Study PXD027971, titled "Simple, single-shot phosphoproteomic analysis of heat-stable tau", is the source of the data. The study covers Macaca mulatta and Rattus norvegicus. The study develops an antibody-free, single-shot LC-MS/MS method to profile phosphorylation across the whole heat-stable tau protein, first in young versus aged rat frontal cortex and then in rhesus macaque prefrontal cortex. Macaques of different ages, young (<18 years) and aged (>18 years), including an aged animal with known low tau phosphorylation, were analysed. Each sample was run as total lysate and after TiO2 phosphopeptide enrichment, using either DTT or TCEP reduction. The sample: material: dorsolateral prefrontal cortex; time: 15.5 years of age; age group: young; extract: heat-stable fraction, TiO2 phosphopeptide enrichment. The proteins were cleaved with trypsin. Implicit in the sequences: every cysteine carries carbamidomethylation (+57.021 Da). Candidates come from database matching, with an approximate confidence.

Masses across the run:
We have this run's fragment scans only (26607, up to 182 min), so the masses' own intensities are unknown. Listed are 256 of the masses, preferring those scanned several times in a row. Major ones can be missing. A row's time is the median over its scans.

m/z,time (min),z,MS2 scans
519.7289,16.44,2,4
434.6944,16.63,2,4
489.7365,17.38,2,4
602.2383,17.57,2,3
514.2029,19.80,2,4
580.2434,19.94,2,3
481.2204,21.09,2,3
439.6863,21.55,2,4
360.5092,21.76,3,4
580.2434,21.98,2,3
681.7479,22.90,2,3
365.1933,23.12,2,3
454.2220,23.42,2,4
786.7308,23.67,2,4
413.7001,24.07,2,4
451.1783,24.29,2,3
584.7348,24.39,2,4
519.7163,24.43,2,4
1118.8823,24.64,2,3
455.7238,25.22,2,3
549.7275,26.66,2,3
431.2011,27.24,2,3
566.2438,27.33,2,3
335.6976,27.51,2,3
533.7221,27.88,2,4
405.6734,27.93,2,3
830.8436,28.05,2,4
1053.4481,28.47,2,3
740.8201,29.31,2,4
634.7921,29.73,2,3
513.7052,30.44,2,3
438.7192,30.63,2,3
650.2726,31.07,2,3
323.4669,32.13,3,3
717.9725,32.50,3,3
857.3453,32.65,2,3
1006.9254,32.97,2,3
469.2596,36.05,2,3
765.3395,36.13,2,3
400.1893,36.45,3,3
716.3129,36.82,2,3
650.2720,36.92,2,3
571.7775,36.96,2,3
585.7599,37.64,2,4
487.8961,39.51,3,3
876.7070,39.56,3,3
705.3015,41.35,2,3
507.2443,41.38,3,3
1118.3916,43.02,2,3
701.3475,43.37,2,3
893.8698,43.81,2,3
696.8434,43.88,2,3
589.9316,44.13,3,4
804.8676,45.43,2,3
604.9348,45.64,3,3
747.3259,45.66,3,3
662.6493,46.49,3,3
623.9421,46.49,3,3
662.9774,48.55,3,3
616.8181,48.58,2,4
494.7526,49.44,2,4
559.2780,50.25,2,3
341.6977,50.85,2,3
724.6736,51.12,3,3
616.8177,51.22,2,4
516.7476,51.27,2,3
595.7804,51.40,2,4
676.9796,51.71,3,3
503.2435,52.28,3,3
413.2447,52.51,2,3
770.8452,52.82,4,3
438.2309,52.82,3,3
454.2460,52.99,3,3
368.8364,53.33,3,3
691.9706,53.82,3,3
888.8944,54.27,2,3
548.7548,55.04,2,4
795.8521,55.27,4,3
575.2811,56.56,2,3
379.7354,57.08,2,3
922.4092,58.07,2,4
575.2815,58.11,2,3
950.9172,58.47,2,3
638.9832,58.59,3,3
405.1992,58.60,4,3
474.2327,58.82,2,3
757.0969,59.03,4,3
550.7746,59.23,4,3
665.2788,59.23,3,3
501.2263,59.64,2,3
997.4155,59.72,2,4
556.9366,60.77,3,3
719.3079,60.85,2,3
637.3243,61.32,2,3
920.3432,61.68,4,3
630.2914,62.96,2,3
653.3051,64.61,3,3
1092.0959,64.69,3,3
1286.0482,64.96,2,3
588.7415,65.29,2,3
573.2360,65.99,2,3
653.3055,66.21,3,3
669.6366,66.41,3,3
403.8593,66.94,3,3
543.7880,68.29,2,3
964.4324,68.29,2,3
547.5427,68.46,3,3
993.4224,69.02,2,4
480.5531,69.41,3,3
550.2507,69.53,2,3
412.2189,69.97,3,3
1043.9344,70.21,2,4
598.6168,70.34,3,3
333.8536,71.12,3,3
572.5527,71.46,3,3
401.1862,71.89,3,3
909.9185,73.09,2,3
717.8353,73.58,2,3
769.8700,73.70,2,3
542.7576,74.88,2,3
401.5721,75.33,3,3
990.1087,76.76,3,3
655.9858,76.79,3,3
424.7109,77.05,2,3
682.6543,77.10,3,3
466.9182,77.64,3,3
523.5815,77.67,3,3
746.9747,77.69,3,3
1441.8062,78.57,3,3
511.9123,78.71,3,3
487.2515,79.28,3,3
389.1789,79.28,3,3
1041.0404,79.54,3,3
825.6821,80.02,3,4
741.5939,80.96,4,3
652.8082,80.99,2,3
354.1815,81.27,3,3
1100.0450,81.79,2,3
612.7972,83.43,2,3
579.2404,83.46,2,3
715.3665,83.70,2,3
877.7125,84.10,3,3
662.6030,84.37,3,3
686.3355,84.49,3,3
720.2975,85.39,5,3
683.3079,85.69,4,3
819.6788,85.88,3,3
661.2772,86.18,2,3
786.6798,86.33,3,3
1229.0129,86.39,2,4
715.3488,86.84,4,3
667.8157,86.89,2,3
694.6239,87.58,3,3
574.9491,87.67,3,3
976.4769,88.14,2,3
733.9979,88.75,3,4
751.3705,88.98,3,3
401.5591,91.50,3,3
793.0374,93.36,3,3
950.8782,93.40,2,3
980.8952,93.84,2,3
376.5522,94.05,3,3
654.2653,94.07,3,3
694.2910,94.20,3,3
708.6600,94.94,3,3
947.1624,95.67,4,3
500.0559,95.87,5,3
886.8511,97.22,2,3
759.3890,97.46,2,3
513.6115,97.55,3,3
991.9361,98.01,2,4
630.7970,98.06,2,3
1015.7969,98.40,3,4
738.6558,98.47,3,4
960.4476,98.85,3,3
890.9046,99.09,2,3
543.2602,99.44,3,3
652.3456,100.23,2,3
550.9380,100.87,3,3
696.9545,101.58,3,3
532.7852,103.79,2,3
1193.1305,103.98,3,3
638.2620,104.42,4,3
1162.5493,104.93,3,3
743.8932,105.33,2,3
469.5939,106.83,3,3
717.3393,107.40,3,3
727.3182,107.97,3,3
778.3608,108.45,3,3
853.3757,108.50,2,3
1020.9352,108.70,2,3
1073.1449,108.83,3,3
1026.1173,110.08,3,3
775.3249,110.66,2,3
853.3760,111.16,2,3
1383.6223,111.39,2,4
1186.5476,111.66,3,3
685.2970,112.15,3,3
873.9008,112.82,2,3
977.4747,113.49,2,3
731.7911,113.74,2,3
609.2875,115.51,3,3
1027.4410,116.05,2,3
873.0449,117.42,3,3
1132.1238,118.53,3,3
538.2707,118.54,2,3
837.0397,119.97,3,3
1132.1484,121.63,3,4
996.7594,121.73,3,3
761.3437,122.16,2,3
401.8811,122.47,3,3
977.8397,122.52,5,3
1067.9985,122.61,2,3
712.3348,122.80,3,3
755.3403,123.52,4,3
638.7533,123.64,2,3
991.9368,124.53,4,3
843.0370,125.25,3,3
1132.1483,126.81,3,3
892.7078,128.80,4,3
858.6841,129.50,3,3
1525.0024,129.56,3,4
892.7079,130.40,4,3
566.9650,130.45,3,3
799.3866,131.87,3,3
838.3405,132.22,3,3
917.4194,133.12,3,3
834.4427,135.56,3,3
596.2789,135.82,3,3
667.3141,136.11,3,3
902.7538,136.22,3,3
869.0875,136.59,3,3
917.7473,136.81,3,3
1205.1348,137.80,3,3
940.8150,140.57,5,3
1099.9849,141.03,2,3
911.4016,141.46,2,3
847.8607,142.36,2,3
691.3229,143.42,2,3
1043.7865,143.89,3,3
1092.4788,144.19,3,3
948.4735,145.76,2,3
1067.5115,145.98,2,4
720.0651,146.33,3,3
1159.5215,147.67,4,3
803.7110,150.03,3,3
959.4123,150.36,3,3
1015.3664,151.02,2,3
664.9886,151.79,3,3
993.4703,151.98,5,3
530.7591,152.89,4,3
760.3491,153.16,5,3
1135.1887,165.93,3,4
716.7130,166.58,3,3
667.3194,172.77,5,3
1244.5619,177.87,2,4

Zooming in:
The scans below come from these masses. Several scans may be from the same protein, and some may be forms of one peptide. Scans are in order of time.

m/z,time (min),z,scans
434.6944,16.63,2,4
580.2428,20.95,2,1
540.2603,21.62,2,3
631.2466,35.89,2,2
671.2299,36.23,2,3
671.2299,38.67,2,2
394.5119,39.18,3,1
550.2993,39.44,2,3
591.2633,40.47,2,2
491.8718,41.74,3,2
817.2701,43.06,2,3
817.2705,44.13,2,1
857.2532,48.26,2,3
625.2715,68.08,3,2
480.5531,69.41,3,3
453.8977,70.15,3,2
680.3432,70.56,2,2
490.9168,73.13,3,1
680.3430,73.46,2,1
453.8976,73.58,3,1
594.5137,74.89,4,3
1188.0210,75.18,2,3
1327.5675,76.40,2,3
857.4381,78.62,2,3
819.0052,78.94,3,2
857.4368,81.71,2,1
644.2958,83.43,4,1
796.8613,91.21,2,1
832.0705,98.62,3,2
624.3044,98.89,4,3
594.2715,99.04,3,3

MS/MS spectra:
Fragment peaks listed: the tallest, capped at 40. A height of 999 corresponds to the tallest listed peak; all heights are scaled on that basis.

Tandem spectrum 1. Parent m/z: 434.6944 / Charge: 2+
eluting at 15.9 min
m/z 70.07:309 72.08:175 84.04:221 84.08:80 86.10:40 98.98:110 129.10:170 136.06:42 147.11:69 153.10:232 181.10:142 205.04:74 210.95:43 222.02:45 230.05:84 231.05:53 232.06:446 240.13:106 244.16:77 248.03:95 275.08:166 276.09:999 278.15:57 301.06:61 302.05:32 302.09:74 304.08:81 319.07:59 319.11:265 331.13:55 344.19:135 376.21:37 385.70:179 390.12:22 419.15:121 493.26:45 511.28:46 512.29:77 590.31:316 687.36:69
Call: T[Phospho]PPSSATK
Est. probability: 0.99
From: Microtubule-associated protein tau (MAPT, P57786)
Annotation: 70.07 [imm. P], 84.08 [imm. K-NH3], 129.10 [y1-H2O], 147.11 [y1], 181.10 [b2-H3PO4], 278.15 [b3-H3PO4], 344.19 [y7^2], 385.70 [precursor-H3PO4^2], 493.26 [y5], 590.31 [y6], 687.36 [y7]

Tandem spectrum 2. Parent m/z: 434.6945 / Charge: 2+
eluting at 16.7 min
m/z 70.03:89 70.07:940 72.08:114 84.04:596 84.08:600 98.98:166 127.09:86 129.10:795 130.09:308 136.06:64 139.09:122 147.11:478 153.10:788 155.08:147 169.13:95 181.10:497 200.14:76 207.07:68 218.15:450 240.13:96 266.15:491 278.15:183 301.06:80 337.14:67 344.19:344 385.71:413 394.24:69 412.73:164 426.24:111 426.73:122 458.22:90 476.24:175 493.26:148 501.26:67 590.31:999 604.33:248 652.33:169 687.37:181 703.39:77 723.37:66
Same precursor as scan 1. Recurring here: that scan's y1, y5, y6, y7 and y7^2.
Call: T[Phospho]PPSSATK
Est. probability: 0.98
From: Microtubule-associated protein tau (MAPT, P57786)
Annotation: 70.07 [imm. P], 84.08 [imm. K-NH3], 129.10 [y1-H2O], 130.09 [y1-NH3], 147.11 [y1], 181.10 [b2-H3PO4], 278.15 [b3-H3PO4], 344.19 [y7^2], 385.71 [precursor-H3PO4^2], 476.24 [y5-NH3], 493.26 [y5], 590.31 [y6], 687.37 [y7]

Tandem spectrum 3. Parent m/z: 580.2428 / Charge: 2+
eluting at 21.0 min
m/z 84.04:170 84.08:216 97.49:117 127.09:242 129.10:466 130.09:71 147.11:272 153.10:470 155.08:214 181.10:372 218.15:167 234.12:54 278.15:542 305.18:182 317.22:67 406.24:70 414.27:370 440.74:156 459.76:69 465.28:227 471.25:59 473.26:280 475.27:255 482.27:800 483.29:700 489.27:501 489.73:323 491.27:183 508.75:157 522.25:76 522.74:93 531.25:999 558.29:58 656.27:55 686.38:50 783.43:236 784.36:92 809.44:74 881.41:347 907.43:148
Call: T[Phospho]PPKS[Phospho]PSSAK
Est. probability: 0.98
From: Microtubule-associated protein tau (MAPT, P57786)
Annotation: 84.08 [imm. K-NH3], 129.10 [y1-H2O], 130.09 [y1-NH3], 147.11 [y1], 181.10 [b2-H3PO4], 218.15 [y2], 278.15 [b3-H3PO4], 305.18 [y3], 406.24 [b4-H3PO4], 440.74 [y9-H3PO4^2], 471.25 [y5-H2O], 489.27 [y5], 489.73 [y9^2], 531.25 [precursor-H3PO4^2], 558.29 [y6-H3PO4], 656.27 [y6], 686.38 [y7-H3PO4], 783.43 [y8-H3PO4], 784.36 [y7], 881.41 [y8]

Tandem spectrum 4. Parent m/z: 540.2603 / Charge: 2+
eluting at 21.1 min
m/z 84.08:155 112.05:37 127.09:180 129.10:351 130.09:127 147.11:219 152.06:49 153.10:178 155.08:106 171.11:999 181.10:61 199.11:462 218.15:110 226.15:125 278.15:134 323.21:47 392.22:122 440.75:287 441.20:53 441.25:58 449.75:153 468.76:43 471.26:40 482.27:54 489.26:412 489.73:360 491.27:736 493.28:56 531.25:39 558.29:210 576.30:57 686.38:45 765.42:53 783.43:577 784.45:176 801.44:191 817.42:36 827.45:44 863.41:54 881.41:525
Compared with scan 3, this peptide measures about 79.96 Da lighter. Shared peaks include scan 3's y1, y2, y5, y8 and y9^2.
Call: TPPKS[Phospho]PSSAK
Est. probability: 0.90
Next best: TPPKS[Phospho]PSASK - 0.05
From: Microtubule-associated protein tau (MAPT, P57786)
Annotation (top candidate): 84.08 [imm. K-NH3], 129.10 [y1-H2O], 130.09 [y1-NH3], 147.11 [y1], 171.11 [a2], 181.10 [b2-H2O], 199.11 [b2], 218.15 [y2], 226.15 [internal PK], 278.15 [b3-H2O], 323.21 [internal PPK], 392.22 [y8-H3PO4^2], 440.75 [y9-H3PO4^2], 441.20 [y8^2], 471.26 [y5-H2O], 489.26 [y5], 489.73 [y9^2], 491.27 [precursor-H3PO4^2], 493.28 [b5-H3PO4], 531.25 [precursor-H2O^2], 558.29 [y6-H3PO4], 686.38 [y7-H3PO4], 783.43 [y8-H3PO4], 863.41 [y8-H2O], 881.41 [y8]

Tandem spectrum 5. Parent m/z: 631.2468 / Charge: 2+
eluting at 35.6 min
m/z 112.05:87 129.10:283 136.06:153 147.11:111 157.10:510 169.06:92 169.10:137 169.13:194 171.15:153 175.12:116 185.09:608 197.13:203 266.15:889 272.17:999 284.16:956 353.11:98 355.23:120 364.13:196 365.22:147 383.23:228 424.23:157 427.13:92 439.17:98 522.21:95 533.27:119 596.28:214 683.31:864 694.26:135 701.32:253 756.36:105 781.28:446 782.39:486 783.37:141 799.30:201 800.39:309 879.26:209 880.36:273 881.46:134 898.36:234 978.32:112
Call: SPVVSGDT[Phospho]S[Phospho]PR
Est. probability: 0.98
From: Microtubule-associated protein tau (MAPT, P57786)
Annotation: 157.10 [a2], 169.13 [internal PV-CO], 175.12 [y1], 185.09 [b2], 197.13 [internal PV], 266.15 [b3-H2O], 272.17 [y2], 284.16 [b3], 355.23 [a4], 365.22 [b4-H2O], 383.23 [b4], 439.17 [y3], 522.21 [y4-H3PO4], 694.26 [y6-H3PO4], 781.28 [y7-H3PO4], 879.26 [y7], 978.32 [y8]

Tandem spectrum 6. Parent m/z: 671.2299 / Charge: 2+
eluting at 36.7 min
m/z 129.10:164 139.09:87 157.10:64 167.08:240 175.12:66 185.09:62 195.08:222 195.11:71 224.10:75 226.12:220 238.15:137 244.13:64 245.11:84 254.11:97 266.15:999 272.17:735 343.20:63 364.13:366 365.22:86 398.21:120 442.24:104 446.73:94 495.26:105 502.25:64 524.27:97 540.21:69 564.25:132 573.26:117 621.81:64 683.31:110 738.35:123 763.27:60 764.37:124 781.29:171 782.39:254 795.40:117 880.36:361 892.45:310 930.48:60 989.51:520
Relative to scan 5, this peptide measures about 79.97 Da heavier. The peaks in common include that scan's y1 and y2. Moved by the same mass: scan 5's b3 to 364.13.
Call: S[Phospho]PVVS[Phospho]GDTS[Phospho]PR
Est. probability: 0.95
From: Microtubule-associated protein tau (MAPT, P57786)
Annotation: 167.08 [b2-H3PO4], 175.12 [y1], 266.15 [b3-H3PO4], 272.17 [y2], 364.13 [b3], 365.22 [b4-H3PO4], 442.24 [y4-H3PO4], 540.21 [y4], 781.29 [y7-H3PO4], 880.36 [y8-H3PO4]

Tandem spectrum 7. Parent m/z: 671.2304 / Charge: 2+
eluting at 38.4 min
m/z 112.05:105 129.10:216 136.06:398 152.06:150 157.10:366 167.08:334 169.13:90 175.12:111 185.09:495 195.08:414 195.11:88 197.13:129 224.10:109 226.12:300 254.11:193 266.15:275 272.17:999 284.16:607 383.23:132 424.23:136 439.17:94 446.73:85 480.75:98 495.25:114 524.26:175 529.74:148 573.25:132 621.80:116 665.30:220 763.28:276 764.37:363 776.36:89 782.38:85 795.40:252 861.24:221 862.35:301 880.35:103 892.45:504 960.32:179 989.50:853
Against scan 5, this peptide measures about 79.97 Da heavier. The peaks in common include that scan's b2, b3, b4, y1, y2 and y3.
Call: SPVVS[Phospho]GDT[Phospho]S[Phospho]PR
Est. probability: 0.95
From: Microtubule-associated protein tau (MAPT, P57786)
Annotation: 157.10 [a2], 167.08 [b2-H2O], 175.12 [y1], 185.09 [b2], 266.15 [b3-H2O], 272.17 [y2], 284.16 [b3], 383.23 [b4], 439.17 [y3], 861.24 [y7-H3PO4], 960.32 [y8-H3PO4]

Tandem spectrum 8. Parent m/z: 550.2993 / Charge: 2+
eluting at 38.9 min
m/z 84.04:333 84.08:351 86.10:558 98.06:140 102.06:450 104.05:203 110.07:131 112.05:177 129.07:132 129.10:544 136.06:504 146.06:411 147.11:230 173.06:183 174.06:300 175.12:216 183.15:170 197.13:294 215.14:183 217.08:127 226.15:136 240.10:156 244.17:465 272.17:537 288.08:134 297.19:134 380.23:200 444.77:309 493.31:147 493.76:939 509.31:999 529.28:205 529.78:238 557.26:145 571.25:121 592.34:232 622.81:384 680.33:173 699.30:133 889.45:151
Call: IPAKT[Phospho]PPAPK
Est. probability: 0.99
From: Microtubule-associated protein tau (MAPT, P57786)
Annotation: 84.08 [imm. K-NH3], 86.10 [imm. L/I], 129.10 [y1-H2O], 147.11 [y1], 183.15 [a2], 226.15 [y2-H2O], 244.17 [y2], 297.19 [y3-H2O], 444.77 [y9-H3PO4^2], 493.31 [b5-H3PO4], 493.76 [y9^2], 509.31 [y5], 592.34 [y6-H3PO4], 889.45 [y8]

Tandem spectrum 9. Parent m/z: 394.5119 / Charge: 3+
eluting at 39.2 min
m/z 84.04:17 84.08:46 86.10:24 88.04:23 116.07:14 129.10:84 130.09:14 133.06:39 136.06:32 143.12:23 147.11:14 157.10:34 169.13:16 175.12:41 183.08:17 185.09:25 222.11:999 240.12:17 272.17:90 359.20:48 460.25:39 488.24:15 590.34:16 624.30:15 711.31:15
Relative to scan 5, this peptide measures about 79.97 Da lighter. Recurring here: that scan's b2, y1 and y2. Shifted by that mass: that scan's y3 to 359.20.
Call: SPVVS[Phospho]GDTSPR
Est. probability: 0.90
Next best: S[Phospho]PVVSGDTSPR - 0.05
From: Microtubule-associated protein tau (MAPT, P57786)
Annotation (top candidate): 88.04 [imm. D], 157.10 [a2], 175.12 [y1], 185.09 [b2], 272.17 [y2], 359.20 [y3], 460.25 [y4], 624.30 [b7-H3PO4]

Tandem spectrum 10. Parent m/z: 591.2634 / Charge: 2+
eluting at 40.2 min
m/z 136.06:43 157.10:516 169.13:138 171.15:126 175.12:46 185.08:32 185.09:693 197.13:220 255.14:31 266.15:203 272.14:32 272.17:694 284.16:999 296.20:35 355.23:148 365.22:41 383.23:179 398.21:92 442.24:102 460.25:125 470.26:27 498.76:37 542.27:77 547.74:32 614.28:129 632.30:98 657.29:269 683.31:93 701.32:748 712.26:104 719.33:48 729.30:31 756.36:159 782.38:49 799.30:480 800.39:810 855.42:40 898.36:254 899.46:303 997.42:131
Same neutral mass as scan 9, at another charge. A modification may sit on another residue here, which would move the fragments between the two sites. Shared peaks include that scan's b2, y1 and y2.
Call: SPVVSGDTS[Phospho]PR
Est. probability: 0.95
Next best: SPVVSGDT[Phospho]SPR - 0.05
From: Microtubule-associated protein tau (MAPT, P57786)
Annotation (top candidate): 157.10 [a2], 169.13 [internal PV-CO], 175.12 [y1], 185.09 [b2], 197.13 [internal PV], 255.14 [y2-NH3], 266.15 [b3-H2O], 272.17 [y2], 284.16 [b3], 296.20 [internal PVV], 355.23 [a4], 365.22 [b4-H2O], 383.23 [b4], 442.24 [y4-H3PO4], 470.26 [b5], 498.76 [y10-H3PO4^2], 542.27 [precursor-H3PO4^2], 547.74 [y10^2], 614.28 [y6-H3PO4], 701.32 [y7-H3PO4], 712.26 [y6], 799.30 [y7], 800.39 [y8-H3PO4], 898.36 [y8], 899.46 [y9-H3PO4], 997.42 [y9]

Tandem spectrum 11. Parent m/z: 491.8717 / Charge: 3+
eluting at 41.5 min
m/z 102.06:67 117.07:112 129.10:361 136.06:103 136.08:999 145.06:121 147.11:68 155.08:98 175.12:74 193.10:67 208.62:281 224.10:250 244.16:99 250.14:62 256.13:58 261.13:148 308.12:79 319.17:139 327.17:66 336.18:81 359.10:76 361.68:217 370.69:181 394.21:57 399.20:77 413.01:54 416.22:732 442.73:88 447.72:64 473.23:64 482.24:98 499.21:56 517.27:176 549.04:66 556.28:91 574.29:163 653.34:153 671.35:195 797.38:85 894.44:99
Call: SGYSSPGS[Phospho]PGTPGSR
Est. probability: 0.99
From: Microtubule-associated protein tau (MAPT, P57786)
Annotation: 117.07 [a2], 136.08 [imm. Y], 145.06 [b2], 155.08 [internal PG], 175.12 [y1], 208.62 [y4^2], 250.14 [y5-H2O^2], 256.13 [internal PGT], 308.12 [b3], 319.17 [y3], 327.17 [y7-H2O^2], 336.18 [y7^2], 370.69 [y8-H3PO4^2], 399.20 [y4-NH3], 416.22 [y4], 447.72 [y10-H3PO4^2], 517.27 [y5], 556.28 [y6-H2O], 574.29 [y6], 653.34 [y7-H2O], 671.35 [y7], 797.38 [y9-H3PO4], 894.44 [y10-H3PO4]

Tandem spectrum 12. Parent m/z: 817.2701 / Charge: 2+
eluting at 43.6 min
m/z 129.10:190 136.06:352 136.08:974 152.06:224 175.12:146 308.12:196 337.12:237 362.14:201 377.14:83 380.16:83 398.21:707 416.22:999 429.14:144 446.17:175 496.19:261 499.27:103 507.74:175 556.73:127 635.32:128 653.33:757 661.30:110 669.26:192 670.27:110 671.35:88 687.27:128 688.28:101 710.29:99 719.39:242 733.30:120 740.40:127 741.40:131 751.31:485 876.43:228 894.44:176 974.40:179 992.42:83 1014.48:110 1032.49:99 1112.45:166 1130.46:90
Call: SGYS[Phospho]S[Phospho]PGSPGTPGS[Phospho]R
Est. probability: 0.75
Next best: SGYS[Phospho]S[Phospho]PGSPGT[Phospho]PGSR - 0.20
From: Microtubule-associated protein tau (MAPT, P57786)
Annotation (top candidate): 136.08 [imm. Y], 175.12 [y1], 308.12 [b3], 377.14 [b4-H3PO4], 398.21 [y4-H3PO4], 496.19 [y4], 653.33 [y7-H3PO4], 733.30 [y7-H2O], 751.31 [y7], 894.44 [y10-H3PO4], 974.40 [y10-H2O], 992.42 [y10]

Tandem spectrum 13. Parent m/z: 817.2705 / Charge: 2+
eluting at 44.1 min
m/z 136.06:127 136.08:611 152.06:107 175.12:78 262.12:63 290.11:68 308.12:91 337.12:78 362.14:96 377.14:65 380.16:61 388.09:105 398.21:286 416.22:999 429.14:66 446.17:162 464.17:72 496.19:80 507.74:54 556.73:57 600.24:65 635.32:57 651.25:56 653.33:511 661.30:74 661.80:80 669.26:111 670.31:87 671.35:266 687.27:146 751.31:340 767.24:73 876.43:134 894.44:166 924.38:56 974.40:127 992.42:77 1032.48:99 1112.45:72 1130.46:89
Call: SGYS[Phospho]S[Phospho]PGSPGTPGS[Phospho]R
Est. probability: 0.25
Next best: SGYS[Phospho]S[Phospho]PGSPGT[Phospho]PGSR - 0.20; S[Phospho]GYSS[Phospho]PGSPGTPGS[Phospho]R - 0.15; S[Phospho]GYSS[Phospho]PGSPGT[Phospho]PGSR - 0.10
From: Microtubule-associated protein tau (MAPT, P57786), if the peptide is right
Annotation (top candidate): 136.08 [imm. Y], 175.12 [y1], 290.11 [b3-H2O], 308.12 [b3], 377.14 [b4-H3PO4], 388.09 [internal GYS[Phospho]], 398.21 [y4-H3PO4], 496.19 [y4], 653.33 [y7-H3PO4], 751.31 [y7], 894.44 [y10-H3PO4], 974.40 [y10-H2O], 992.42 [y10]

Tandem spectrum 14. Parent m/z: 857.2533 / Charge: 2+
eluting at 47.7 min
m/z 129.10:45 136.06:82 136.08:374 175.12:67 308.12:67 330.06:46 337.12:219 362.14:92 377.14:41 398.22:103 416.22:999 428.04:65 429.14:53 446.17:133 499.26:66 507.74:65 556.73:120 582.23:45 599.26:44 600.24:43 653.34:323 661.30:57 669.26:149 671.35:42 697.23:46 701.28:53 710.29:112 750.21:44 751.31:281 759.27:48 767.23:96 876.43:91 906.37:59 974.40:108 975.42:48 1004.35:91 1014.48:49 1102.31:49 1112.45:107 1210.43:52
Compared with scan 11, the neutral mass is about 239.90 Da heavier. Shared peaks include scan 11's b3, y1 and y4.
Call: SGYS[Phospho]S[Phospho]PGS[Phospho]PGT[Phospho]PGSR
Est. probability: 0.90
From: Microtubule-associated protein tau (MAPT, P57786)
Annotation: 136.08 [imm. Y], 175.12 [y1], 308.12 [b3], 377.14 [b4-H3PO4], 398.22 [y4-H2O], 416.22 [y4], 499.26 [y5-H3PO4], 653.34 [y7-H3PO4], 751.31 [y7], 974.40 [y10-H3PO4]

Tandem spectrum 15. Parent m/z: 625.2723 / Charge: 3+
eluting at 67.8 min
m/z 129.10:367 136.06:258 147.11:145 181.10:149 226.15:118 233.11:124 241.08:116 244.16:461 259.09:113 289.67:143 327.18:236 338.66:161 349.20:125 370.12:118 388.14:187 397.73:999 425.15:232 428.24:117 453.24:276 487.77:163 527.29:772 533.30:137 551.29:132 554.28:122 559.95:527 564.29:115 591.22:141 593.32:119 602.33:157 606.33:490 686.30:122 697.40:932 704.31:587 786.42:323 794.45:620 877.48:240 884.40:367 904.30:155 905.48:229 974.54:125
Call: S[Phospho]RTPS[Phospho]LPT[Phospho]PPAREPK
Est. probability: 0.50
Next best: SRT[Phospho]PS[Phospho]LPT[Phospho]PPAREPK - 0.50
From: Microtubule-associated protein tau (MAPT, P57786)
Annotation (top candidate): 129.10 [y1-H2O], 147.11 [y1], 226.15 [y2-H2O], 244.16 [y2], 327.18 [b3-H3PO4], 349.20 [y6^2], 397.73 [y7^2], 425.15 [b3], 487.77 [y9-H3PO4^2], 551.29 [internal PPARE], 591.22 [b5-H3PO4], 697.40 [y6], 704.31 [b6-H3PO4], 794.45 [y7], 877.48 [y8-H3PO4], 974.54 [y9-H3PO4]

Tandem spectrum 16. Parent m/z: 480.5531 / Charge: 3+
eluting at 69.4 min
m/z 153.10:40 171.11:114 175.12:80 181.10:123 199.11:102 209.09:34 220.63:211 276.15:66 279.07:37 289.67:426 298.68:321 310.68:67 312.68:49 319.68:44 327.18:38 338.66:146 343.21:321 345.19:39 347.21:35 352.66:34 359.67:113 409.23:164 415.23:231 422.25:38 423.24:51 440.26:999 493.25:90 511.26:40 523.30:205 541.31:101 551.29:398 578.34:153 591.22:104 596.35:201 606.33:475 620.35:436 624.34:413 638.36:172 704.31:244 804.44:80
Call: SRT[Phospho]PSLPT[Phospho]PPAR
Est. probability: 0.45
Next best: S[Phospho]RTPSLPT[Phospho]PPAR - 0.25; SRTPS[Phospho]LPT[Phospho]PPAR - 0.20; SRT[Phospho]PS[Phospho]LPTPPAR - 0.05
From: Microtubule-associated protein tau (MAPT, P57786)
Annotation (top candidate): 175.12 [y1], 220.63 [y4^2], 279.07 [internal T[Phospho]P], 310.68 [y6-H3PO4^2], 312.68 [b6-H3PO4^2], 327.18 [b3-H3PO4], 343.21 [y3], 352.66 [b6-H2O^2], 359.67 [y6^2], 422.25 [y4-H2O], 423.24 [y4-NH3], 440.26 [y4], 511.26 [b5-H3PO4], 523.30 [y5-H3PO4], 591.22 [b5-H2O], 620.35 [y6-H3PO4], 624.34 [b6-H3PO4], 704.31 [b6-H2O]

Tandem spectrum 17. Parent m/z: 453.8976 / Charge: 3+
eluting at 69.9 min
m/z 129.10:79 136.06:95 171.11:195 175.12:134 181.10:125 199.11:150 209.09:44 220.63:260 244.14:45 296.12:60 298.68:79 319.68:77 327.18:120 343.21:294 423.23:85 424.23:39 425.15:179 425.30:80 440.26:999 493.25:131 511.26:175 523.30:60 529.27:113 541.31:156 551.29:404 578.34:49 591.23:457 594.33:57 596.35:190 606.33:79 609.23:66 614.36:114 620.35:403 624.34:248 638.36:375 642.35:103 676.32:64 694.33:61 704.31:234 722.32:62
Call: SRT[Phospho]PSLPTPPAR
Est. probability: 0.95
From: Microtubule-associated protein tau (MAPT, P57786)
Annotation: 171.11 [internal PT-CO], 175.12 [y1], 181.10 [internal PT-H2O], 199.11 [internal PT], 220.63 [y4^2], 244.14 [b2], 296.12 [b5-H2O^2], 319.68 [y6^2], 327.18 [b3-H3PO4], 343.21 [y3], 423.23 [y4-NH3], 424.23 [b4-H3PO4], 425.15 [b3], 440.26 [y4], 511.26 [b5-H3PO4], 523.30 [y5-H2O], 541.31 [y5], 591.23 [b5-H2O], 609.23 [b5], 620.35 [y6-H2O], 624.34 [b6-H3PO4], 638.36 [y6], 694.33 [a6], 704.31 [b6-H2O], 722.32 [b6]

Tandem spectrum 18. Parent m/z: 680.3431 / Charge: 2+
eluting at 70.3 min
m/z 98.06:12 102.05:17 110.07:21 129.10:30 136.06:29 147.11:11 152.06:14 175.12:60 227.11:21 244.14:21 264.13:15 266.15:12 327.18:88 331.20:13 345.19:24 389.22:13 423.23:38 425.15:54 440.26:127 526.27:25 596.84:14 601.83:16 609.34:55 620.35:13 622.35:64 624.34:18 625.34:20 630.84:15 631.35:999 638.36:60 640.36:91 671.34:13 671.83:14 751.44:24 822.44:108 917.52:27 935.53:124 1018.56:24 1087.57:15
Same neutral mass as scan 17, at another charge and at about the same time. The peaks in common include scan 17's b2, b3, y1, y4 and y6.
Call: SRT[Phospho]PSLPTPPAR
Est. probability: 0.98
From: Microtubule-associated protein tau (MAPT, P57786)
Annotation: 175.12 [y1], 227.11 [b2-NH3], 244.14 [b2], 266.15 [internal PPA], 327.18 [b3-H3PO4], 423.23 [y4-NH3], 425.15 [b3], 440.26 [y4], 620.35 [y6-H2O], 624.34 [b6-H3PO4], 631.35 [precursor-H3PO4^2], 638.36 [y6], 671.34 [precursor-H2O^2], 671.83 [precursor-NH3^2], 751.44 [y7], 822.44 [b8-H3PO4], 917.52 [y9-H2O], 935.53 [y9], 1018.56 [y10-H3PO4]

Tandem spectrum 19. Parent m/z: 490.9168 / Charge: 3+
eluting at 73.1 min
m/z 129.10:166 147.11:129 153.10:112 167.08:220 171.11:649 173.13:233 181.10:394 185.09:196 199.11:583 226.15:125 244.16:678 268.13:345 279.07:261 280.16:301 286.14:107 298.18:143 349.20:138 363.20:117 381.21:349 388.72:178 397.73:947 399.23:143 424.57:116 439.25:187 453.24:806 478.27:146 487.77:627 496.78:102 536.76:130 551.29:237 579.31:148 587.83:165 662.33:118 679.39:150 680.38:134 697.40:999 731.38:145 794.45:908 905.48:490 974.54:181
Call: TPSLPT[Phospho]PPAREPK
Est. probability: 0.98
From: Microtubule-associated protein tau (MAPT, P57786)
Annotation: 129.10 [y1-H2O], 147.11 [y1], 167.08 [internal PS-H2O], 171.11 [a2], 181.10 [b2-H2O], 185.09 [internal PS], 199.11 [b2], 226.15 [y2-H2O], 244.16 [y2], 268.13 [b3-H2O], 279.07 [internal PT[Phospho]], 280.16 [internal PSL-H2O], 286.14 [b3], 298.18 [internal PSL], 349.20 [y6^2], 381.21 [b4-H2O], 388.72 [y7-H2O^2], 397.73 [y7^2], 399.23 [b4], 439.25 [y8-H3PO4^2], 478.27 [b5-H2O], 487.77 [y9-H3PO4^2], 536.76 [y9^2], 551.29 [internal PPARE], 579.31 [b6-H3PO4], 587.83 [y11-H3PO4^2], 679.39 [y6-H2O], 697.40 [y6], 794.45 [y7], 974.54 [y9-H3PO4]

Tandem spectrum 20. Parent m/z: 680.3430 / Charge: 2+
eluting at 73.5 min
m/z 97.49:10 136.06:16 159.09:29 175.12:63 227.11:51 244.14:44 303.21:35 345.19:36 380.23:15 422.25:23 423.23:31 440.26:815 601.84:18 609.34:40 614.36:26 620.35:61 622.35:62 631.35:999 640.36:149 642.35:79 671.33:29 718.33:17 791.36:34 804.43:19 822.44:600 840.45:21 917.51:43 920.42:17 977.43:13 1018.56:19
Same precursor as scan 18, but 3 min later. A modification may sit on another residue here, which would move the fragments between the two sites. Recurring here: that scan's b2, y1 and y4.
Call: SRTPSLPT[Phospho]PPAR
Est. probability: 0.90
From: Microtubule-associated protein tau (MAPT, P57786)
Annotation: 175.12 [y1], 227.11 [b2-NH3], 244.14 [b2], 345.19 [b3], 422.25 [y4-H2O], 423.23 [y4-NH3], 440.26 [y4], 614.36 [a6], 620.35 [y6-H3PO4], 631.35 [precursor-H3PO4^2], 642.35 [b6], 671.33 [precursor-H2O^2], 718.33 [y6], 822.44 [b8-H3PO4], 917.51 [y9-H3PO4], 920.42 [b8], 1018.56 [y10-H3PO4]

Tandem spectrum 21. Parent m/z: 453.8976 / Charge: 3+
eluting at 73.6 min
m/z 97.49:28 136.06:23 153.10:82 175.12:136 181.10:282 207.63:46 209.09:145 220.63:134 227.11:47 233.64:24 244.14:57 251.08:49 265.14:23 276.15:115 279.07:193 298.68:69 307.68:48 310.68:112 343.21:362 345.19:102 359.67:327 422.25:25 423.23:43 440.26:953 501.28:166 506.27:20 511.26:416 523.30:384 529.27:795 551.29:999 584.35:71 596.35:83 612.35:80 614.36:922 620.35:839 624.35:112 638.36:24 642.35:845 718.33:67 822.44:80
Same precursor as scan 17, but 4 min later. A modification may sit on another residue here, which would move the fragments between the two sites. The peaks in common include that scan's b2, y1, y3, y4 and y4^2.
Call: SRTPSLPT[Phospho]PPAR
Est. probability: 0.99
From: Microtubule-associated protein tau (MAPT, P57786)
Annotation: 175.12 [y1], 220.63 [y4^2], 227.11 [b2-NH3], 244.14 [b2], 251.08 [internal PT[Phospho]-CO], 265.14 [b5^2], 279.07 [internal PT[Phospho]], 310.68 [y6-H3PO4^2], 343.21 [y3], 345.19 [b3], 359.67 [y6^2], 422.25 [y4-H2O], 423.23 [y4-NH3], 440.26 [y4], 501.28 [a5], 511.26 [b5-H2O], 523.30 [y5-H3PO4], 529.27 [b5], 614.36 [a6], 620.35 [y6-H3PO4], 624.35 [b6-H2O], 642.35 [b6], 718.33 [y6], 822.44 [b8-H3PO4]

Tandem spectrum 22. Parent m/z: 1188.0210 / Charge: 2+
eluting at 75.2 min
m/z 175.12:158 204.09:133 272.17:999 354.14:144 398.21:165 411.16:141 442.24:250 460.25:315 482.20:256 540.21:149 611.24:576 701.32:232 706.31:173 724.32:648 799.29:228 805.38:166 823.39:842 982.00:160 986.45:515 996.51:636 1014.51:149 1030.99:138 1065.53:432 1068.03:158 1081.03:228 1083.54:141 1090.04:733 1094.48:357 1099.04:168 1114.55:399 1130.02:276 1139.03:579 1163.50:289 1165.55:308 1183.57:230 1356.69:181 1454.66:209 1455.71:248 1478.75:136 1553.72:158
Relative to scan 6, this peptide measures about 1033.58 Da heavier. Shared peaks include that scan's y1, y2 and y4.
Call: TDHGAEIVYKS[Phospho]PVVSGDTS[Phospho]PR
Est. probability: 0.95
From: Microtubule-associated protein tau (MAPT, P57786)
Annotation: 175.12 [y1], 272.17 [y2], 354.14 [b3], 411.16 [b4], 442.24 [y4-H3PO4], 482.20 [b5], 540.21 [y4], 611.24 [b6], 701.32 [y7-H3PO4], 706.31 [b7-H2O], 724.32 [b7], 799.29 [y7], 805.38 [b8-H2O], 823.39 [b8], 986.45 [b9], 996.51 [y10-H3PO4], 1030.99 [y19-H3PO4^2], 1094.48 [y10], 1114.55 [b10], 1139.03 [precursor-H3PO4^2], 1163.50 [y11-H3PO4], 1183.57 [b11-H3PO4], 1454.66 [y13-H3PO4], 1478.75 [b14-H3PO4], 1553.72 [y14-H3PO4]

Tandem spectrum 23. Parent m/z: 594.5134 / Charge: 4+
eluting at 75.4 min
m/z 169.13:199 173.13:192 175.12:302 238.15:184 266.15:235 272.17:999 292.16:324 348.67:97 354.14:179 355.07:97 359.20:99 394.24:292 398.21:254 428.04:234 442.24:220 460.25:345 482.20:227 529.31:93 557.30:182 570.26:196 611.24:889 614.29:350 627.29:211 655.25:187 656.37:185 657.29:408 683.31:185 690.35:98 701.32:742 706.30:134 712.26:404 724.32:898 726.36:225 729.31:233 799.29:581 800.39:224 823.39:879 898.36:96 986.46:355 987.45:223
Same neutral mass as scan 22, in a different charge state and at about the same time. A modification may sit on another residue here, which would move the fragments between the two sites. Shared peaks include scan 22's b5, b6, b7, b8, b9, y1, y2 and y7.
Call: TDHGAEIVYKS[Phospho]PVVSGDT[Phospho]SPR
Est. probability: 0.60
Next best: TDHGAEIVYKS[Phospho]PVVSGDTS[Phospho]PR - 0.35
From: Microtubule-associated protein tau (MAPT, P57786)
Annotation (top candidate): 175.12 [y1], 272.17 [y2], 292.16 [internal YK], 354.14 [b3], 359.20 [y3], 442.24 [y4-H3PO4], 482.20 [b5], 611.24 [b6], 614.29 [y6-H3PO4], 655.25 [y5], 690.35 [b13-H3PO4^2], 701.32 [y7-H3PO4], 712.26 [y6], 724.32 [b7], 799.29 [y7], 800.39 [y8-H3PO4], 823.39 [b8], 898.36 [y8], 986.46 [b9]

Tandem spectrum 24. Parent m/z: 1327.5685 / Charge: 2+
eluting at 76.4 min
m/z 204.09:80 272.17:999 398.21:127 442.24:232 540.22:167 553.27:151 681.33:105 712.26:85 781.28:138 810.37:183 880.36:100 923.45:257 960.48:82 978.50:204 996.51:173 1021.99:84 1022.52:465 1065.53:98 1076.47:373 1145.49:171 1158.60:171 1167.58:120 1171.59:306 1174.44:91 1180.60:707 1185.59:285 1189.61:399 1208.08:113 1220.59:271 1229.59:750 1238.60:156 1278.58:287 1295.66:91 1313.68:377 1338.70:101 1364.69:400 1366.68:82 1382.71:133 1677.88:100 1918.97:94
Call: AKTDHGAEIVYKS[Phospho]PVVS[Phospho]GDTS[Phospho]PR
Est. probability: 0.95
From: Microtubule-associated protein tau (MAPT, P57786)
Annotation: 272.17 [y2], 442.24 [y4-H3PO4], 540.22 [y4], 553.27 [b5], 681.33 [b7], 712.26 [y6], 781.28 [y7-H3PO4], 810.37 [b8], 880.36 [y8-H3PO4], 923.45 [b9], 1022.52 [b10], 1076.47 [y10-H3PO4], 1167.58 [b11-H2O], 1174.44 [y10], 1185.59 [b11], 1278.58 [precursor-H3PO4^2], 1295.66 [b12-H2O], 1313.68 [b12], 1382.71 [b13-H3PO4], 1677.88 [b16-H3PO4]

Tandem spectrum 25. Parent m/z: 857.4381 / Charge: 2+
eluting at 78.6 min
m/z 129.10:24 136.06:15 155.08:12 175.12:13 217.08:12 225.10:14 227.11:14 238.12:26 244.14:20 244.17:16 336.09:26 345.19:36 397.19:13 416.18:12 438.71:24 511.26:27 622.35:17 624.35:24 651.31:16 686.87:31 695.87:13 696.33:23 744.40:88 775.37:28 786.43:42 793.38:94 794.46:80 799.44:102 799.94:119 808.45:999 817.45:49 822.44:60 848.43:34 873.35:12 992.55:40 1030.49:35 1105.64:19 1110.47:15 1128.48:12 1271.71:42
Compared with scan 18, the neutral mass is about 354.19 Da heavier. Recurring here: scan 18's b2. Shifted by that mass: scan 18's y4 to 794.46 (y7 here), y6 to 992.55 (y9 here), y7 to 1105.64 (y10 here).
Call: SRTPS[Phospho]LPTPPAREPK
Est. probability: 0.95
From: Microtubule-associated protein tau (MAPT, P57786)
Annotation: 129.10 [y1-H2O], 227.11 [b2-NH3], 244.14 [b2], 244.17 [y2], 345.19 [b3], 511.26 [b5-H3PO4], 622.35 [b12-H3PO4^2], 624.35 [b6-H3PO4], 686.87 [b13-H3PO4^2], 775.37 [b14-H2O^2], 794.46 [y7], 808.45 [precursor-H3PO4^2], 822.44 [b8-H3PO4], 848.43 [precursor-H2O^2], 992.55 [y9], 1105.64 [y10], 1271.71 [y12-H3PO4]

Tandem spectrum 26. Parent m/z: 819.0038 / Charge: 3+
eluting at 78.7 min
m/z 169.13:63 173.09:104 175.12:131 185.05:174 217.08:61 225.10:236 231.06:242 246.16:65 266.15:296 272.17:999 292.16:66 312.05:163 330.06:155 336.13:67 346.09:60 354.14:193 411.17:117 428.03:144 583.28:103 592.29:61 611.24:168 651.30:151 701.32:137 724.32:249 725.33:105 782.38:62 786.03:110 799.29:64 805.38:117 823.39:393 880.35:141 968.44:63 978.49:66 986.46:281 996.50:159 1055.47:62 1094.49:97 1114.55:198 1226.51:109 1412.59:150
Relative to scan 22, the neutral mass is about 79.96 Da heavier. The peaks in common include that scan's b3, b6, b7, b8, b9, b10, y1 and y2.
Call: TDHGAEIVYKS[Phospho]PVVS[Phospho]GDTS[Phospho]PR
Est. probability: 0.65
Next best: TDHGAEIVYKS[Phospho]PVVSGDT[Phospho]S[Phospho]PR - 0.15
From: Microtubule-associated protein tau (MAPT, P57786)
Annotation (top candidate): 175.12 [y1], 217.08 [b2], 272.17 [y2], 292.16 [internal YK], 336.13 [b3-H2O], 354.14 [b3], 592.29 [b11-H3PO4^2], 611.24 [b6], 724.32 [b7], 805.38 [b8-H2O], 823.39 [b8], 880.35 [y8-H3PO4], 968.44 [b9-H2O], 986.46 [b9], 1114.55 [b10]

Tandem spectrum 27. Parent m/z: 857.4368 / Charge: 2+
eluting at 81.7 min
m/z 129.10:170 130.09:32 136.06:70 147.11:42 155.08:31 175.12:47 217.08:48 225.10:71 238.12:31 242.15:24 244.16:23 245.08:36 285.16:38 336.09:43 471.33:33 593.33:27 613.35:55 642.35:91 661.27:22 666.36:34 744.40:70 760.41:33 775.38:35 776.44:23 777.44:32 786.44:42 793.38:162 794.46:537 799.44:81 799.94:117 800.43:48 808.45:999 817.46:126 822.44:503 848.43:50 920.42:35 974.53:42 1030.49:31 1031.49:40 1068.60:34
Relative to scan 19, this peptide measures about 243.13 Da heavier. The peaks in common include that scan's y1, y2 and y7. Shifted by that mass: that scan's b4 to 642.35 (b6 here).
Call: SRTPSLPT[Phospho]PPAREPK
Est. probability: 0.90
From: Microtubule-associated protein tau (MAPT, P57786)
Annotation: 129.10 [y1-H2O], 130.09 [y1-NH3], 147.11 [y1], 244.16 [y2], 642.35 [b6], 775.38 [b14-H2O^2], 776.44 [y7-H2O], 794.46 [y7], 808.45 [precursor-H3PO4^2], 822.44 [b8-H3PO4], 848.43 [precursor-H2O^2], 920.42 [b8], 974.53 [y9-H3PO4]

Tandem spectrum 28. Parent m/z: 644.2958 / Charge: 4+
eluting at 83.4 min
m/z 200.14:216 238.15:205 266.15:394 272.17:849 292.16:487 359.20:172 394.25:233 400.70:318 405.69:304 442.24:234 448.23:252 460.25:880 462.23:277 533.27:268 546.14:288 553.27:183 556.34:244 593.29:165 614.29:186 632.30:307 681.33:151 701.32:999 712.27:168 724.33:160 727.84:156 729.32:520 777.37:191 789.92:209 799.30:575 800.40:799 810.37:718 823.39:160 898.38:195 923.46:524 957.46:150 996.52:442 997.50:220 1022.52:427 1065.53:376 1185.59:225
Relative to scan 24, this peptide measures about 79.97 Da lighter. Shared peaks include scan 24's b5, b7, b8, b9, b10, b11 and y2. Moved by the same mass: scan 24's y4 to 460.25, y6 to 632.30.
Call: AKTDHGAEIVYKS[Phospho]PVVS[Phospho]GDTSPR
Est. probability: 0.65
Next best: AKTDHGAEIVYKS[Phospho]PVVSGDT[Phospho]SPR - 0.20; AKTDHGAEIVYKS[Phospho]PVVSGDTS[Phospho]PR - 0.15
From: Microtubule-associated protein tau (MAPT, P57786)
Annotation (top candidate): 200.14 [b2], 272.17 [y2], 292.16 [internal YK], 359.20 [y3], 400.70 [y8-H3PO4^2], 405.69 [b8^2], 442.24 [y4-H2O], 460.25 [y4], 462.23 [b9^2], 553.27 [b5], 593.29 [b11^2], 614.29 [y6-H2O], 632.30 [y6], 681.33 [b7], 701.32 [y7-H3PO4], 727.84 [y13-H3PO4^2], 777.37 [y14-H3PO4^2], 789.92 [b15-H3PO4^2], 799.30 [y7], 810.37 [b8], 923.46 [b9], 996.52 [y10-H3PO4], 1022.52 [b10], 1185.59 [b11]

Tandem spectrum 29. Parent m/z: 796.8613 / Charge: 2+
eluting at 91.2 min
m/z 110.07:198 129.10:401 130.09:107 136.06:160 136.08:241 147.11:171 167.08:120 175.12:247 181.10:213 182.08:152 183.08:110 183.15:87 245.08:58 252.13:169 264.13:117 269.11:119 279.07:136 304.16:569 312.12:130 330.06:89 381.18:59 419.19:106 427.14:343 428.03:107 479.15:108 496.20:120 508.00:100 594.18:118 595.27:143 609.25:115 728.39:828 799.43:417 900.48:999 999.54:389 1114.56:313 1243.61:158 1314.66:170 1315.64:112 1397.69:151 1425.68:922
Call: PT[Phospho]AEDVTAPLVDER
Est. probability: 0.99
From: Microtubule-associated protein tau (MAPT, P57786)
Annotation: 175.12 [y1], 181.10 [b2-H3PO4], 245.08 [internal ED], 252.13 [b3-H3PO4], 279.07 [b2], 304.16 [y2], 381.18 [b4-H3PO4], 419.19 [y3], 479.15 [b4], 496.20 [b5-H3PO4], 594.18 [b5], 595.27 [b6-H3PO4], 728.39 [y6], 799.43 [y7], 900.48 [y8], 999.54 [y9], 1114.56 [y10], 1243.61 [y11], 1314.66 [y12], 1397.69 [y13-H3PO4]

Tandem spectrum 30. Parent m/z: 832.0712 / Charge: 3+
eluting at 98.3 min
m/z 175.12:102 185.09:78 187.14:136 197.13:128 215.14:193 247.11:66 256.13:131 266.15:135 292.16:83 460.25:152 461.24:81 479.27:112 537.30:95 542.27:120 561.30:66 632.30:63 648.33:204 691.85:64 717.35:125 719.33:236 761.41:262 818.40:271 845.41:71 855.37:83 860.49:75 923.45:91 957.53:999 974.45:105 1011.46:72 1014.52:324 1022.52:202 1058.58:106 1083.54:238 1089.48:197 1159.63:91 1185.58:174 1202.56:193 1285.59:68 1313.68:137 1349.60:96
Relative to scan 24, the neutral mass is about 159.93 Da lighter. Shared peaks include that scan's b9, b10, b11 and b12. Shifted by that mass: that scan's y10 to 1014.52.
Call: AKTDHGAEIVYKS[Phospho]PVVSGDTSPR
Est. probability: 0.90
From: Microtubule-associated protein tau (MAPT, P57786)
Annotation: 175.12 [y1], 460.25 [y4], 542.27 [y11-H3PO4^2], 632.30 [y6], 691.85 [b13-H3PO4^2], 719.33 [y7], 818.40 [y8], 923.45 [b9], 1014.52 [y10], 1022.52 [b10], 1083.54 [y11-H3PO4], 1185.58 [b11], 1313.68 [b12]

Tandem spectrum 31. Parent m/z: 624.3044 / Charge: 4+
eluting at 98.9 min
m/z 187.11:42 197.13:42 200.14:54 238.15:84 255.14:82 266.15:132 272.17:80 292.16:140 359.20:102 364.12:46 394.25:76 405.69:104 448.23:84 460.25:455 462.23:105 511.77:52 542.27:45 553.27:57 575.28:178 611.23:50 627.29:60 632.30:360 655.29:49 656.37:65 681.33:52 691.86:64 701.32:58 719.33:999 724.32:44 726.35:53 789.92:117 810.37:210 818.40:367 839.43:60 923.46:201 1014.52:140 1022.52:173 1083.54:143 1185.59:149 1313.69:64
Same neutral mass as scan 30, in a different charge state. Recurring here: that scan's b10, b11, b12, y4, y6, y7, y8 and y10.
Call: AKTDHGAEIVYKS[Phospho]PVVSGDTSPR
Est. probability: 0.99
From: Microtubule-associated protein tau (MAPT, P57786)
Annotation: 187.11 [internal VS], 197.13 [internal PV], 200.14 [b2], 255.14 [y2-NH3], 272.17 [y2], 292.16 [internal YK], 359.20 [y3], 364.12 [internal S[Phospho]PV], 405.69 [b8^2], 460.25 [y4], 462.23 [b9^2], 511.77 [b10^2], 542.27 [y11-H3PO4^2], 553.27 [b5], 575.28 [y5], 632.30 [y6], 681.33 [b7], 691.86 [b13-H3PO4^2], 701.32 [y7-H2O], 719.33 [y7], 789.92 [b15-H3PO4^2], 810.37 [b8], 818.40 [y8], 923.46 [b9], 1014.52 [y10], 1022.52 [b10], 1083.54 [y11-H3PO4], 1185.59 [b11], 1313.69 [b12]

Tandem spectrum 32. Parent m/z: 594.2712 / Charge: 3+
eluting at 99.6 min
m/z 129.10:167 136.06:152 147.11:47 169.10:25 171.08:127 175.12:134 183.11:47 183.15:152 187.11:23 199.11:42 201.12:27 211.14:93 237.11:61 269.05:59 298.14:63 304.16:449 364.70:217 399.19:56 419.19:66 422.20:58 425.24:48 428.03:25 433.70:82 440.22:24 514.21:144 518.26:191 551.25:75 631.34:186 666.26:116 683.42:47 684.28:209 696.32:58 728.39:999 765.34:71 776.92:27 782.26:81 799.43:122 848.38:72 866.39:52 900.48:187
Relative to scan 29, the neutral mass is about 188.08 Da heavier. Shared peaks include scan 29's y1, y2, y3, y6, y7 and y8. Shifted by that mass: scan 29's b5 to 782.26 (b7 here).
Call: ST[Phospho]PTAEDVTAPLVDER
Est. probability: 0.60
Next best: S[Phospho]TPTAEDVTAPLVDER - 0.35
From: Microtubule-associated protein tau (MAPT, P57786)
Annotation (top candidate): 169.10 [internal AP], 171.08 [b2-H3PO4], 175.12 [y1], 183.11 [internal VT-H2O], 183.15 [internal PL-CO], 199.11 [internal PT], 201.12 [internal VT], 211.14 [internal PL], 269.05 [b2], 304.16 [y2], 364.70 [y6^2], 399.19 [internal PTAE], 419.19 [y3], 425.24 [internal PLVD], 440.22 [b5-H3PO4], 514.21 [internal PTAED], 518.26 [y4], 631.34 [y5], 684.28 [b7-H3PO4], 728.39 [y6], 782.26 [b7], 799.43 [y7], 900.48 [y8]

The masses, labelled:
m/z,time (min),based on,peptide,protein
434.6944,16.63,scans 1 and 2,T[Phospho]PPSSATK,MAPT
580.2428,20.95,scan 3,T[Phospho]PPKS[Phospho]PSSAK,MAPT
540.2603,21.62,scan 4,TPPKS[Phospho]PSSAK,MAPT
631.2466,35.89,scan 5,SPVVSGDT[Phospho]S[Phospho]PR,MAPT
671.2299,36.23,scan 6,S[Phospho]PVVS[Phospho]GDTS[Phospho]PR,MAPT
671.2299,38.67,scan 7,SPVVS[Phospho]GDT[Phospho]S[Phospho]PR,MAPT
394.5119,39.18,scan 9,SPVVS[Phospho]GDTSPR (site uncertain),MAPT
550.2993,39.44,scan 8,IPAKT[Phospho]PPAPK,MAPT
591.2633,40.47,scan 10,SPVVSGDTS[Phospho]PR (site uncertain),MAPT
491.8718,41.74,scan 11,SGYSSPGS[Phospho]PGTPGSR,MAPT
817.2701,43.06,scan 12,SGYS[Phospho]S[Phospho]PGSPGTPGS[Phospho]R (site uncertain),MAPT
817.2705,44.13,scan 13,SGYS[Phospho]S[Phospho]PGSPGTPGS[Phospho]R (only a guess),"MAPT, if the peptide is right"
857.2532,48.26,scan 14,SGYS[Phospho]S[Phospho]PGS[Phospho]PGT[Phospho]PGSR,MAPT
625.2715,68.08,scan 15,S[Phospho]RTPS[Phospho]LPT[Phospho]PPAREPK (site uncertain),MAPT
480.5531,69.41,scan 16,SRT[Phospho]PSLPT[Phospho]PPAR (site uncertain),MAPT
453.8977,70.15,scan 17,SRT[Phospho]PSLPTPPAR,MAPT
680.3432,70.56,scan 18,SRT[Phospho]PSLPTPPAR,MAPT
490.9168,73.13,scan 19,TPSLPT[Phospho]PPAREPK,MAPT
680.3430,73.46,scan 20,SRTPSLPT[Phospho]PPAR,MAPT
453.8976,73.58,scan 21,SRTPSLPT[Phospho]PPAR,MAPT
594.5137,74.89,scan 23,TDHGAEIVYKS[Phospho]PVVSGDT[Phospho]SPR (site uncertain),MAPT
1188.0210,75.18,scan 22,TDHGAEIVYKS[Phospho]PVVSGDTS[Phospho]PR,MAPT
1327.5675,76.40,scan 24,AKTDHGAEIVYKS[Phospho]PVVS[Phospho]GDTS[Phospho]PR,MAPT
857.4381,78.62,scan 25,SRTPS[Phospho]LPTPPAREPK,MAPT
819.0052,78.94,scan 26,TDHGAEIVYKS[Phospho]PVVS[Phospho]GDTS[Phospho]PR (site uncertain),MAPT
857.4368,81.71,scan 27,SRTPSLPT[Phospho]PPAREPK,MAPT
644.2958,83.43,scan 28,AKTDHGAEIVYKS[Phospho]PVVS[Phospho]GDTSPR (site uncertain),MAPT
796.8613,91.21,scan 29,PT[Phospho]AEDVTAPLVDER,MAPT
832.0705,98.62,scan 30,AKTDHGAEIVYKS[Phospho]PVVSGDTSPR,MAPT
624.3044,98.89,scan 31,AKTDHGAEIVYKS[Phospho]PVVSGDTSPR,MAPT
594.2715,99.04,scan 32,ST[Phospho]PTAEDVTAPLVDER (site uncertain),MAPT

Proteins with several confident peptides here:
- Scans 1, 2, 3, 4, 5, 6, 7, 8, 9, 10, 11, 12, 14, 15, 16, 17, 18, 19, 20, 21, 22, 23, 24, 25, 26, 27, 28, 29, 30, 31 and 32: 12 peptides of Microtubule-associated protein tau (MAPT, P57786). These scans cover residues 68-83, 171-188, 213-242, 249-258 and 402-424 of its 459 residues. Scan 13 may belong here too.